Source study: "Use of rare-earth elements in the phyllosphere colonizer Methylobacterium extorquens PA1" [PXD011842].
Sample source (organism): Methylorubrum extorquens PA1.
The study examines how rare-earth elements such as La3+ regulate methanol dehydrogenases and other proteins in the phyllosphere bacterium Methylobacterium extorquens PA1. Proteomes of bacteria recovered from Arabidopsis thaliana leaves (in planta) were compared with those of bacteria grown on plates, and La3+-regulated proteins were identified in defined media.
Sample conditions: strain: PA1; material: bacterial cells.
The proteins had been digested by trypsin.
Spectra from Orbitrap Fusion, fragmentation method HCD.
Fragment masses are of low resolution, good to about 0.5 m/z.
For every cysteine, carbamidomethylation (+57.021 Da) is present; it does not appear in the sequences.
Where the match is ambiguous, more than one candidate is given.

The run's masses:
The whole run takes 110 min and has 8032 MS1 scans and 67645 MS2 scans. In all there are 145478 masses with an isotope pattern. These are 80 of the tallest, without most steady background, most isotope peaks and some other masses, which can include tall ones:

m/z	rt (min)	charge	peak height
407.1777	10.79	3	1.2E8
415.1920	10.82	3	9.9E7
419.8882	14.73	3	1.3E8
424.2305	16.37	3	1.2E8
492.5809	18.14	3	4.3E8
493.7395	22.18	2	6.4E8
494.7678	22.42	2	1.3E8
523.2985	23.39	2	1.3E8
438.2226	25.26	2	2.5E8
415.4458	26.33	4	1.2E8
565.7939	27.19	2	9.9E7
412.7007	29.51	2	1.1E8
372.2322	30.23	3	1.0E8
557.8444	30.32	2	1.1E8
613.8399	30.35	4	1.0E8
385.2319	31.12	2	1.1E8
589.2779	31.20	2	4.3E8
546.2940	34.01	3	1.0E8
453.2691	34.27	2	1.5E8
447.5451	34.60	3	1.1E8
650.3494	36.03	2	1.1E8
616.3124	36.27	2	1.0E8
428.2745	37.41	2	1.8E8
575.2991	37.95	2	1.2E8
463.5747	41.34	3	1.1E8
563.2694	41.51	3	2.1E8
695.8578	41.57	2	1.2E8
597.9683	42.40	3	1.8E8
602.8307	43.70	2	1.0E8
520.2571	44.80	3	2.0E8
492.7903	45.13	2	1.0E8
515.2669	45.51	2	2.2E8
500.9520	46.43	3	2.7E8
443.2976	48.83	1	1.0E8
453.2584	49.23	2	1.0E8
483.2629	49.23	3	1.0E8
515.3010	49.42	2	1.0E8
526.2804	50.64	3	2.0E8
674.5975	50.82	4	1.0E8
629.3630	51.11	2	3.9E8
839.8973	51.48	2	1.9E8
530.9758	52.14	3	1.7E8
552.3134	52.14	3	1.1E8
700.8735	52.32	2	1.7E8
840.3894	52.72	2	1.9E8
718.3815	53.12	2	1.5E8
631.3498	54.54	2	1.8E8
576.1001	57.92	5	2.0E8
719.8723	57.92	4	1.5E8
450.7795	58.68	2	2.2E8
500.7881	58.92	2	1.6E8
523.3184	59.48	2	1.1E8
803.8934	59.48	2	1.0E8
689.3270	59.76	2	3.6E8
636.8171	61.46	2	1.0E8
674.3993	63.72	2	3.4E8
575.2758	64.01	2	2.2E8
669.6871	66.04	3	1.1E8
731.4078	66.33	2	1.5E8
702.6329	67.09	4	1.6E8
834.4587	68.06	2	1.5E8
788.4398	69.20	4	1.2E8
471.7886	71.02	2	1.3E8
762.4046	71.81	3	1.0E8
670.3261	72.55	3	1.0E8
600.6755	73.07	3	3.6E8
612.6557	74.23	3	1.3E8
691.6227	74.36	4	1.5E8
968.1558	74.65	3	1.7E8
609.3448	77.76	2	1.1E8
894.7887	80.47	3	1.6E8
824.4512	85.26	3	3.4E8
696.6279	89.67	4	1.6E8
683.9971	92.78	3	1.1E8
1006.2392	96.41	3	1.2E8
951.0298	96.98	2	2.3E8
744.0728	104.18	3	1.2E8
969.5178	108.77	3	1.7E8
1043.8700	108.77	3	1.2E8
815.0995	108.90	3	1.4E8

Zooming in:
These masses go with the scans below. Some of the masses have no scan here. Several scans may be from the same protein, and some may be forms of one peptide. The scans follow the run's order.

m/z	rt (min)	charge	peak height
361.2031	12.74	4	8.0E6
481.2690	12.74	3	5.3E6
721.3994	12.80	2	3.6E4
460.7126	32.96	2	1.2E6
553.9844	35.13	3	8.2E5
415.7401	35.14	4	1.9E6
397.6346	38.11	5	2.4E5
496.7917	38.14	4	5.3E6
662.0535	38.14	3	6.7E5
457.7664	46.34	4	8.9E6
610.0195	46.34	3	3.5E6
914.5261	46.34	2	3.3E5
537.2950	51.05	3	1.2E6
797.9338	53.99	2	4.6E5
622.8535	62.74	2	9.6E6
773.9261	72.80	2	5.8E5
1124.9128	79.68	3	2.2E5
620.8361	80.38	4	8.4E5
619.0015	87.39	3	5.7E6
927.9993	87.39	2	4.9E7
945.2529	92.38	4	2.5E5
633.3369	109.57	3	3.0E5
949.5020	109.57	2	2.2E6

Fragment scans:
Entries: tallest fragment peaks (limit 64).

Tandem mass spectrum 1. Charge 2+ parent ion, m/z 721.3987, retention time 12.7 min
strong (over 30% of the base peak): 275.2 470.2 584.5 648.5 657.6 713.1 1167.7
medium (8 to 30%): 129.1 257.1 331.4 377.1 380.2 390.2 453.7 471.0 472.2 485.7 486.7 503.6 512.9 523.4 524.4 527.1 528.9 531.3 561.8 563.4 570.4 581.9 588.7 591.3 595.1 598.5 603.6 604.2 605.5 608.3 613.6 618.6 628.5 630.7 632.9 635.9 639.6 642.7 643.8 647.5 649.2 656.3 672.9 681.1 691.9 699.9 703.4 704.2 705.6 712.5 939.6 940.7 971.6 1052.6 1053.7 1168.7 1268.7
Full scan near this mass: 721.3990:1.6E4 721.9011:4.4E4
Matches:
1) FTVNRSPHIDKK (0.99)
From: Small ribosomal subunit protein uS10 (rpsJ, A9W4Q0, Methylorubrum extorquens)
Fragment assignments: [(129.1, "y1-H2O"), (275.2, "y2"), (390.2, "y3"), (470.2, "b8^2"), (503.6, "y4"), (584.5, "b10^2"), (618.6, "b5"), (705.6, "b6"), (712.5, "p-H2O^2"), (939.6, "b8"), (940.7, "b8+i"), (1052.6, "b9"), (1053.7, "b9+i"), (1167.7, "b10"), (1168.7, "b10+i")]

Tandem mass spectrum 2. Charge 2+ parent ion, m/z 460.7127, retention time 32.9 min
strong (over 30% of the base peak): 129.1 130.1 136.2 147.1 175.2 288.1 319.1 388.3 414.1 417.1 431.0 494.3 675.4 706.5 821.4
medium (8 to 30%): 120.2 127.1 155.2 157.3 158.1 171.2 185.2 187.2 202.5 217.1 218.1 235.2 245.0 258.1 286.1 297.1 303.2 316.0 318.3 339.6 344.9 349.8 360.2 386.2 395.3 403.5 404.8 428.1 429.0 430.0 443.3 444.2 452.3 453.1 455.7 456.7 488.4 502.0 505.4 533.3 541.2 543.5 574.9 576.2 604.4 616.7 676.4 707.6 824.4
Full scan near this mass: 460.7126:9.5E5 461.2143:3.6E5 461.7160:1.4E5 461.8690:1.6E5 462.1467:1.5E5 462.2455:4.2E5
Matches: unidentified

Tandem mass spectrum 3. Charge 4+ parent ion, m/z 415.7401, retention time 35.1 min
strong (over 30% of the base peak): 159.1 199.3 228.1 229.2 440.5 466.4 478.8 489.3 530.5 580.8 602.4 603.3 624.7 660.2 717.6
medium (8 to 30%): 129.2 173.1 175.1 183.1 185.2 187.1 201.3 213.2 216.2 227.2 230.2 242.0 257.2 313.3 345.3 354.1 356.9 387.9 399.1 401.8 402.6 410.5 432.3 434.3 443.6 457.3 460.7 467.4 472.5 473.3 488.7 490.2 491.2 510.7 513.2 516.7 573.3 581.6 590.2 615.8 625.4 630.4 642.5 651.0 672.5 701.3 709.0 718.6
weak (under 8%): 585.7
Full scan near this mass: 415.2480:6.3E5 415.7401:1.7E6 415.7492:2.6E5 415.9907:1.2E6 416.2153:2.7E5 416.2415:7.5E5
Matches:
1) ILDASTKEIVSTARR (0.99)
From: Small ribosomal subunit protein uS10 (rpsJ, A9W4Q0, Methylorubrum extorquens)
Fragment assignments: [(175.1, "y1"), (199.3, "a2"), (227.2, "b2"), (401.8, "y7^2"), (440.5, "y12^3"), (466.4, "y8^2"), (478.8, "y13^3"), (530.5, "y9^2"), (573.3, "y5-NH3 or a6"), (580.8, "y10^2"), (590.2, "y5"), (624.7, "y11^2"), (660.2, "y12^2"), (717.6, "y13^2")]

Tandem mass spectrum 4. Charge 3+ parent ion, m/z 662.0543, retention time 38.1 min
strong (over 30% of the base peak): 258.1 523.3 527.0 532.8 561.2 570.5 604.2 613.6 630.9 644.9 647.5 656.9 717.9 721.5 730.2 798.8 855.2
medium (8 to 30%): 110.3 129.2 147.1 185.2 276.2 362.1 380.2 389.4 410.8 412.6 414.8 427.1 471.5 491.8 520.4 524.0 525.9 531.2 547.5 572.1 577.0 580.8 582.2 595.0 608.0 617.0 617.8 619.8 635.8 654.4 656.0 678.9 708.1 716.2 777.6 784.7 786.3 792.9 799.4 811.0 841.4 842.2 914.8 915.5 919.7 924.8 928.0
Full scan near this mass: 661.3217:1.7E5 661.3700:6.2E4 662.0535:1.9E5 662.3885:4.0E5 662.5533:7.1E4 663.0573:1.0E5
Matches:
1) RTGAQIRGPIPLPTHIEK (0.90)
From: Small ribosomal subunit protein uS10 (rpsJ, A9W4Q0, Methylorubrum extorquens)
Fragment assignments: [(129.2, "a1 or y1-H2O"), (147.1, "y1"), (258.1, "b2"), (276.2, "y2"), (389.4, "y3"), (525.9, "b10^2"), (532.8, "b15^3"), (613.6, "b17^3"), (630.9, "b12^2"), (730.2, "b14^2"), (798.8, "b15^2"), (855.2, "b16^2"), (914.8, "y17^2"), (919.7, "b17^2")]

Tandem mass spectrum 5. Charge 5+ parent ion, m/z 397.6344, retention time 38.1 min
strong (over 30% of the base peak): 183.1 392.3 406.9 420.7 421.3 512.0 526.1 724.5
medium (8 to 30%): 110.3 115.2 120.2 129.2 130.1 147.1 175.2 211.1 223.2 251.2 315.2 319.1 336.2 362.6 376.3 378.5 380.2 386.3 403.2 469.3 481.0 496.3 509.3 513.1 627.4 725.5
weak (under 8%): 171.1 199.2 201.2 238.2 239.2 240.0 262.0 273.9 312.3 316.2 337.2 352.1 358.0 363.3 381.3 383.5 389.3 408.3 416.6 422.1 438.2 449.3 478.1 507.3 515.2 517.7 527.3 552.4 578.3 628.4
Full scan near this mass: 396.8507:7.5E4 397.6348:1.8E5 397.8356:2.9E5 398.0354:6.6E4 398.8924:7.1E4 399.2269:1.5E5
Same neutral mass as scan 4, at another charge and at about the same time. The peaks in common include scan 4's b10^2, y1 and y3.
Matches:
1) RTGAQIRGPIPLPTHIEK (0.99)
From: Small ribosomal subunit protein uS10 (rpsJ, A9W4Q0, Methylorubrum extorquens)
Fragment assignments: [(110.3, "H immonium"), (129.2, "a1 or y1-H2O"), (147.1, "y1"), (315.2, "b3"), (386.3, "b4"), (389.3, "y3"), (392.3, "b7^2"), (420.7, "b8^2"), (469.3, "b9^2"), (496.3, "b5-H2O"), (509.3, "y4-NH3"), (526.1, "b10^2"), (627.4, "y5 or b6"), (724.5, "y6"), (725.5, "y6+i")]

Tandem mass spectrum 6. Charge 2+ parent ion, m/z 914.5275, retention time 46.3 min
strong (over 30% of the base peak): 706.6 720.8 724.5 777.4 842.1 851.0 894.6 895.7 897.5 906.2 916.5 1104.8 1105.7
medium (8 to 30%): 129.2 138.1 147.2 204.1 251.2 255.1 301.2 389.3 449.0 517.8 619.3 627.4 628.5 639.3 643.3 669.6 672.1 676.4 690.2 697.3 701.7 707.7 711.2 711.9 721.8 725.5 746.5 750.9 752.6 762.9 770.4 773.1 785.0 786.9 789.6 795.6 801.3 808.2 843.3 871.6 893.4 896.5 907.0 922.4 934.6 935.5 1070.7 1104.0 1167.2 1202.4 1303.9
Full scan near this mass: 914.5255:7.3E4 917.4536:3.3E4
Compared with scan 5, this peptide measures about 156.10 Da lighter. The peaks in common include that scan's y1, y3 and y6.
Matches:
1) TGAQIRGPIPLPTHIEK (0.90)
From: Small ribosomal subunit protein uS10 (rpsJ, A9W4Q0, Methylorubrum extorquens)
Fragment assignments: [(129.2, "y1-H2O"), (147.2, "y1"), (389.3, "y3"), (627.4, "y5 or b6"), (720.8, "b14^2"), (724.5, "y6"), (725.5, "y6+i"), (777.4, "b15^2"), (894.6, "b9"), (934.6, "y8"), (1104.8, "b11"), (1105.7, "b11+i")]

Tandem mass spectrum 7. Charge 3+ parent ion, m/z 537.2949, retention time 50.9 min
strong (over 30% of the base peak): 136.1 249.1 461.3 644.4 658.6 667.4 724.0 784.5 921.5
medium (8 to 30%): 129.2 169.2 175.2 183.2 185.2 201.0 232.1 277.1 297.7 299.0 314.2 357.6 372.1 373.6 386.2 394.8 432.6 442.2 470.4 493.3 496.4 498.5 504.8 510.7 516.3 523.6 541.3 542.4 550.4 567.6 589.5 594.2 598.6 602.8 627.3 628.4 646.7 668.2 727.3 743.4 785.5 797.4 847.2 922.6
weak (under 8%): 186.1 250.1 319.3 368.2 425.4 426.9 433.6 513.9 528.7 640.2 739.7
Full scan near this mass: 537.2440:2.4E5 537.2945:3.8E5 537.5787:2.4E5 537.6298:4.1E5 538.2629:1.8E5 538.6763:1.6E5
Matches:
1) YIEALVHGEGVAPVR (0.99)
From: Exodeoxyribonuclease III (BK022_16790, A0A1S1P581, Methylorubrum extorquens)
Fragment assignments: [(136.1, "Y immonium"), (175.2, "y1"), (249.1, "a2"), (277.1, "b2"), (425.4, "y4-NH3"), (442.2, "y4"), (461.3, "y9^2"), (510.7, "y10^2"), (541.3, "y5"), (567.6, "y11^2"), (602.8, "y12^2"), (658.6, "y13-H2O^2"), (667.4, "y13^2"), (724.0, "y14^2"), (727.3, "y7"), (784.5, "y8"), (785.5, "y8+i"), (921.5, "y9"), (922.6, "y9+i")]

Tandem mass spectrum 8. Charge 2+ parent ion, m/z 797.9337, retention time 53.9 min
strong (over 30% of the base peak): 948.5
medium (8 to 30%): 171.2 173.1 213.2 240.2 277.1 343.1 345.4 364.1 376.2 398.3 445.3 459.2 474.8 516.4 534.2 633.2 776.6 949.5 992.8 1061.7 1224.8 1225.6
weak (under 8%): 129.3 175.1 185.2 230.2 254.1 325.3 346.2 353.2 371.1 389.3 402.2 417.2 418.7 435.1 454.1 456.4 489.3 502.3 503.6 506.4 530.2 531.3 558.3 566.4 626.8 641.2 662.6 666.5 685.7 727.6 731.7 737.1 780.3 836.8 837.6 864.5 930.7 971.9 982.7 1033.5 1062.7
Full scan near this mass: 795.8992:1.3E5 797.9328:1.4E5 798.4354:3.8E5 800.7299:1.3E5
Matches:
1) VASIYLPNGNPAPGPK (0.90)
From: Exodeoxyribonuclease III (BK022_16790, A0A1S1P581, Methylorubrum extorquens)
Fragment assignments: [(129.3, "y1-H2O"), (171.2, "b2"), (230.2, "a3"), (240.2, "b3-H2O"), (353.2, "b4-H2O"), (398.3, "y4"), (474.8, "y10^2"), (506.4, "a5"), (516.4, "b5-H2O"), (534.2, "b5"), (566.4, "y6"), (662.6, "y7-H2O"), (948.5, "y10"), (949.5, "y10+i"), (1061.7, "y11"), (1062.7, "y11+i"), (1224.8, "y12"), (1225.6, "y12+i")]

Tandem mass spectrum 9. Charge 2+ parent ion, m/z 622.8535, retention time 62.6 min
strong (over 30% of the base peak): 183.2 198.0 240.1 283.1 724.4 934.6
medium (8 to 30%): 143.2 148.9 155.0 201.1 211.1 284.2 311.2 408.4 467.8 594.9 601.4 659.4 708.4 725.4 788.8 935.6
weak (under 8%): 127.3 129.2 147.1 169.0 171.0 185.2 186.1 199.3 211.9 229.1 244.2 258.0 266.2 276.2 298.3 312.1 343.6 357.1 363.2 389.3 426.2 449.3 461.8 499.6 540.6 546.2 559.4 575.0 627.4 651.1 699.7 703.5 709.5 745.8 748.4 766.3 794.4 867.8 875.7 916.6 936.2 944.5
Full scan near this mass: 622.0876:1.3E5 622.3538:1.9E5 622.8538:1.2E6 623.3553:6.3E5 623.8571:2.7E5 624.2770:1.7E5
Against scan 6, the neutral mass is about 583.35 Da lighter. Shared peaks include that scan's y1, y3, y6 and y8. Shifted by that mass: that scan's b9 to 311.2 (b3 here).
Matches:
1) (carb)-GPIPLPTHIEK (0.75)
From: Small ribosomal subunit protein uS10 (rpsJ, A9W4Q0, Methylorubrum extorquens), if the peptide is right
Fragment assignments: [(129.2, "y1-H2O"), (147.1, "y1"), (198.0, "b2"), (276.2, "y2"), (283.1, "a3"), (311.2, "b3"), (389.3, "y3"), (408.4, "b4"), (467.8, "y8^2"), (627.4, "y5"), (724.4, "y6"), (725.4, "y6+i"), (916.6, "y8-H2O"), (934.6, "y8"), (935.6, "y8+i")]

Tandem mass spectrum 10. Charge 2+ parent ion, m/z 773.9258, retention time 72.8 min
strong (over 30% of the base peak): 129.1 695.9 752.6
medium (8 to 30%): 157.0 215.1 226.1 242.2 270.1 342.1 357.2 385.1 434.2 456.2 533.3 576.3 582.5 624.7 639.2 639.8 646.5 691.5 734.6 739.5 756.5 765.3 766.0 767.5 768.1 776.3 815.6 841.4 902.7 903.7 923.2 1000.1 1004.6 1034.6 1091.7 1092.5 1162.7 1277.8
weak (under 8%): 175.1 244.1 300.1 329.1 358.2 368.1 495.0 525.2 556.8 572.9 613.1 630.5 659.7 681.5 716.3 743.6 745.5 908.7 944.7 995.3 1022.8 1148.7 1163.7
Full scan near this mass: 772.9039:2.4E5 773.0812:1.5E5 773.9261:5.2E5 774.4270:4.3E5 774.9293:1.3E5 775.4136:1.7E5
Matches:
1) (carb)-ILDASTKEIVSTAR (0.85)
From: Small ribosomal subunit protein uS10 (rpsJ, A9W4Q0, Methylorubrum extorquens)
Fragment assignments: [(129.1, "a1"), (157.0, "b1"), (175.1, "y1"), (242.2, "a2"), (270.1, "b2"), (329.1, "y3-H2O"), (357.2, "a3"), (385.1, "b3"), (434.2, "y4"), (456.2, "b4"), (525.2, "b5-H2O"), (533.3, "y5"), (572.9, "y11-H2O^2"), (630.5, "y12-H2O^2"), (646.5, "y6"), (695.9, "y13^2"), (765.3, "p-H2O^2"), (903.7, "y8"), (1004.6, "y9"), (1091.7, "y10"), (1092.5, "y10+i"), (1162.7, "y11"), (1163.7, "y11+i"), (1277.8, "y12")]

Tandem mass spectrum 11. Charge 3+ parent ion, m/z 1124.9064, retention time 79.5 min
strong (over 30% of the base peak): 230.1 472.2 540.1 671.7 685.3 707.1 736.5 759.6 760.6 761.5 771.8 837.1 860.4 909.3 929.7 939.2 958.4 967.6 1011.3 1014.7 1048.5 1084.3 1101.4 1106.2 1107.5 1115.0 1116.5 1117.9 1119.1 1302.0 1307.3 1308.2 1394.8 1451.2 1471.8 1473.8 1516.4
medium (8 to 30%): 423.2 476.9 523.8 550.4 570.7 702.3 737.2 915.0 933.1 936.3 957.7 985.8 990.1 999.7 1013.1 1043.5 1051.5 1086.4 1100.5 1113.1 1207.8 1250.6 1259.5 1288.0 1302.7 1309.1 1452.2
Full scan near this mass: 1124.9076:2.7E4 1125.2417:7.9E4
Matches: no reliable match

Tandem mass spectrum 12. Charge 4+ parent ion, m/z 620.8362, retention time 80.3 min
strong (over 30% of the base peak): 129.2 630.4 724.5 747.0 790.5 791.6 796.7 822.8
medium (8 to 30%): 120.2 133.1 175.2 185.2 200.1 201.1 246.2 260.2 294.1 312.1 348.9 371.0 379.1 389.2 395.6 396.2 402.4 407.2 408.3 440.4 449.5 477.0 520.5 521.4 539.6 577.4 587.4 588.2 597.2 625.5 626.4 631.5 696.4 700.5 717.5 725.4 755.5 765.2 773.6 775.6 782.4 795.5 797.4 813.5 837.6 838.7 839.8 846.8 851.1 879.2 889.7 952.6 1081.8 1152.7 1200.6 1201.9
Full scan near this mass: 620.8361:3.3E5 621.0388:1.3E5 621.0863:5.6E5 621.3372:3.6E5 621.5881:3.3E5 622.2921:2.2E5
Matches:
1) VGHLLGFLDEAKPDVVCLQELK (0.99)
From: Exodeoxyribonuclease III (BK022_16790, A0A1S1P581, Methylorubrum extorquens)
Fragment assignments: [(120.2, "F immonium"), (129.2, "a2 or y1-H2O"), (260.2, "y2"), (294.1, "b3"), (389.2, "y3 or b4-H2O"), (407.2, "b4"), (477.0, "b9^2"), (520.5, "b5"), (577.4, "b6"), (630.4, "y5"), (631.5, "y5+i"), (700.5, "y12^2"), (724.5, "b7"), (725.4, "b7+i"), (747.0, "b14^2"), (765.2, "y13^2"), (790.5, "y6"), (791.6, "y6+i"), (796.7, "b15^2"), (813.5, "y14-H2O^2"), (822.8, "y14^2"), (879.2, "y15^2"), (952.6, "b9 or y16^2"), (1152.7, "b11"), (1200.6, "y10")]

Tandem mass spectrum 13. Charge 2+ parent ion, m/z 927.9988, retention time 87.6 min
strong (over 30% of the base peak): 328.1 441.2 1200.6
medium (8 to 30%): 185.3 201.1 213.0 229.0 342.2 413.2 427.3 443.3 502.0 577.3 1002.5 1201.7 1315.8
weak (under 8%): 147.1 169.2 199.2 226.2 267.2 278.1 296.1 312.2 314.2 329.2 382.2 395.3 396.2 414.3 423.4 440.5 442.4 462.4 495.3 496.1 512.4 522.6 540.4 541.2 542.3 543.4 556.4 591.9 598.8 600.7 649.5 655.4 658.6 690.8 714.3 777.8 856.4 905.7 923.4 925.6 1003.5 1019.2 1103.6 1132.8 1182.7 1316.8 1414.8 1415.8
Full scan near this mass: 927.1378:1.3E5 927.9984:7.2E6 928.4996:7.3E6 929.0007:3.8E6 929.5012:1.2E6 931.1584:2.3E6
Matches:
1) VLDIVDPTPQTVDALMK (0.99)
From: Small ribosomal subunit protein uS10 (rpsJ, A9W4Q0, Methylorubrum extorquens)
Fragment assignments: [(147.1, "y1"), (185.3, "a2"), (213.0, "b2"), (278.1, "y2"), (328.1, "b3"), (413.2, "a4"), (441.2, "b4"), (442.4, "b4+i"), (462.4, "y4"), (502.0, "y9^2"), (512.4, "a5"), (540.4, "b5"), (541.2, "b5+i"), (577.3, "y5"), (591.9, "y11-H2O^2"), (600.7, "y11^2"), (655.4, "b6"), (1002.5, "y9"), (1003.5, "y9+i"), (1103.6, "y10"), (1182.7, "y11-H2O"), (1200.6, "y11"), (1201.7, "y11+i"), (1315.8, "y12"), (1316.8, "y12+i"), (1414.8, "y13"), (1415.8, "y13+i")]

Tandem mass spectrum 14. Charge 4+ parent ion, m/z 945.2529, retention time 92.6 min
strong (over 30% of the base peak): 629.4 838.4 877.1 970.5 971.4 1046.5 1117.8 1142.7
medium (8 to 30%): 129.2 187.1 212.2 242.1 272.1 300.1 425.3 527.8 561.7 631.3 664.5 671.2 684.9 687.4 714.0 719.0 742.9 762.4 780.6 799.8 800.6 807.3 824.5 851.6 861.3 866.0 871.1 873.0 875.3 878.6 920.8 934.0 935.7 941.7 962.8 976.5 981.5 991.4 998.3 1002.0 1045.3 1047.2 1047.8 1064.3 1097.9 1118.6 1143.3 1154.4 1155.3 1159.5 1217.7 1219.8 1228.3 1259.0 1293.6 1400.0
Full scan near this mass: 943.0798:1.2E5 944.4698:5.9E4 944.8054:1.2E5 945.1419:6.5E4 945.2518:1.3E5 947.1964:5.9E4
Matches: none found

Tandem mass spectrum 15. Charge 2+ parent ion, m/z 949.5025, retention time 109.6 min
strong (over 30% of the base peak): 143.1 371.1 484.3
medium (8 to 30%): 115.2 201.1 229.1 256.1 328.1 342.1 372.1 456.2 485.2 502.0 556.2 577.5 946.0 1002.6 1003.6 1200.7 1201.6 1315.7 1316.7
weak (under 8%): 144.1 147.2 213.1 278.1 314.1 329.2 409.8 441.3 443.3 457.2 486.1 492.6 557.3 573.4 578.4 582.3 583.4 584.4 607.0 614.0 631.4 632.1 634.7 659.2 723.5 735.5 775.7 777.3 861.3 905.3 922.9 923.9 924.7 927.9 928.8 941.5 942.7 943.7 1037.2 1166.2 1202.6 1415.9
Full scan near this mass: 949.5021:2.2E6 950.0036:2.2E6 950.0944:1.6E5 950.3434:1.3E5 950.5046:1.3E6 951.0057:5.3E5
Relative to scan 13, this peptide measures about 43.01 Da heavier. Recurring here: that scan's y1, y2, y5, y9, y9^2, y11 and y12. Moved by the same mass: scan 13's b2 to 256.1, b3 to 371.1, b4 to 484.3, b5 to 583.4.
Matches:
1) (carb)-VLDIVDPTPQTVDALMK (0.90)
From: Small ribosomal subunit protein uS10 (rpsJ, A9W4Q0, Methylorubrum extorquens)
Fragment assignments: [(115.2, "a1"), (143.1, "b1"), (147.2, "y1"), (256.1, "b2"), (278.1, "y2"), (371.1, "b3"), (372.1, "b3+i"), (456.2, "a4"), (484.3, "b4"), (485.2, "b4+i"), (502.0, "y9^2"), (577.5, "y5"), (578.4, "y5+i"), (583.4, "b5"), (1002.6, "y9"), (1003.6, "y9+i"), (1200.7, "y11"), (1315.7, "y12"), (1316.7, "y12+i")]

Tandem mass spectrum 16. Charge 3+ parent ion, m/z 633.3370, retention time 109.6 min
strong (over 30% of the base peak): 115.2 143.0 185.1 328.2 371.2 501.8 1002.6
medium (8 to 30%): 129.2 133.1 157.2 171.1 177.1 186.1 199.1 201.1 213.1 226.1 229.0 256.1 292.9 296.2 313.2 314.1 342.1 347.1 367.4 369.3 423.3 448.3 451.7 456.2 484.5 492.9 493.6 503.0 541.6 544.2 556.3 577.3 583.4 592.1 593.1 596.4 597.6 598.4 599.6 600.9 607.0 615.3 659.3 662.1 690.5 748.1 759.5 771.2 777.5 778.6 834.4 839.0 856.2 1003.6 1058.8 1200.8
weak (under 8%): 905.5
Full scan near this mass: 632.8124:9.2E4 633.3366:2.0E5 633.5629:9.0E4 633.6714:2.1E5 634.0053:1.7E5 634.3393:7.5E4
Same neutral mass as scan 15, in a different charge state and at about the same time. Shared peaks include scan 15's b2, b3, b4, b5, y5, y9, y9^2 and y11.
Matches:
1) (carb)-VLDIVDPTPQTVDALMK (0.90)
From: Small ribosomal subunit protein uS10 (rpsJ, A9W4Q0, Methylorubrum extorquens)
Fragment assignments: [(115.2, "a1"), (143.0, "b1"), (256.1, "b2"), (371.2, "b3"), (484.5, "b4"), (501.8, "y9^2"), (577.3, "y5"), (583.4, "b5"), (600.9, "y11^2"), (659.3, "y6-NH3"), (759.5, "y7-H2O"), (777.5, "y7"), (778.6, "y7+i"), (905.5, "y8"), (1002.6, "y9"), (1003.6, "y9+i"), (1200.8, "y11")]

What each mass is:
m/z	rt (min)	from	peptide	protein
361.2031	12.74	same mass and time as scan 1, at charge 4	FTVNRSPHIDKK	rpsJ
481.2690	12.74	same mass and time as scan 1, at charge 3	FTVNRSPHIDKK	rpsJ
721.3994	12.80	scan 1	FTVNRSPHIDKK	rpsJ
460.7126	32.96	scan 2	unlabelled	-
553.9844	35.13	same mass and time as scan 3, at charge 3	ILDASTKEIVSTARR	rpsJ
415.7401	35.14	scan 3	ILDASTKEIVSTARR	rpsJ
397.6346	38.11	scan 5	RTGAQIRGPIPLPTHIEK	rpsJ
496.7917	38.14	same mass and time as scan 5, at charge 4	RTGAQIRGPIPLPTHIEK	rpsJ
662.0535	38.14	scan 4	RTGAQIRGPIPLPTHIEK	rpsJ
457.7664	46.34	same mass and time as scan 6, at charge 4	TGAQIRGPIPLPTHIEK	rpsJ
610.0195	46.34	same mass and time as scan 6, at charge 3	TGAQIRGPIPLPTHIEK	rpsJ
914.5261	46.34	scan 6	TGAQIRGPIPLPTHIEK	rpsJ
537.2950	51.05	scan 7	YIEALVHGEGVAPVR	Exodeoxyribonuclease III (A0A1S1P581)
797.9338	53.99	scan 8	VASIYLPNGNPAPGPK	Exodeoxyribonuclease III (A0A1S1P581)
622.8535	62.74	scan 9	(carb)-GPIPLPTHIEK (uncertain)	rpsJ, if the peptide is right
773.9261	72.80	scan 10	(carb)-ILDASTKEIVSTAR	rpsJ
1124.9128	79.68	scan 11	unlabelled	-
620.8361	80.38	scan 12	VGHLLGFLDEAKPDVVCLQELK	Exodeoxyribonuclease III (A0A1S1P581)
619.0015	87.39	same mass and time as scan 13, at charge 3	VLDIVDPTPQTVDALMK	rpsJ
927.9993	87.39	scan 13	VLDIVDPTPQTVDALMK	rpsJ
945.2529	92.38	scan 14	unlabelled	-
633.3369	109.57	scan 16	(carb)-VLDIVDPTPQTVDALMK	rpsJ
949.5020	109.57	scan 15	(carb)-VLDIVDPTPQTVDALMK	rpsJ

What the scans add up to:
- Scans 1, 3, 4, 5, 6, 10, 13, 15 and 16: 6 peptides of Small ribosomal subunit protein uS10 (rpsJ, A9W4Q0, Methylorubrum extorquens). These scans cover residues 17-60 and 73-89 of its 102 residues. Scan 9 may belong here too.
- Scans 7, 8 and 12: 3 peptides of Exodeoxyribonuclease III (BK022_16790, A0A1S1P581, Methylorubrum extorquens). These scans cover residues 15-36 and 93-123 of its 264 residues.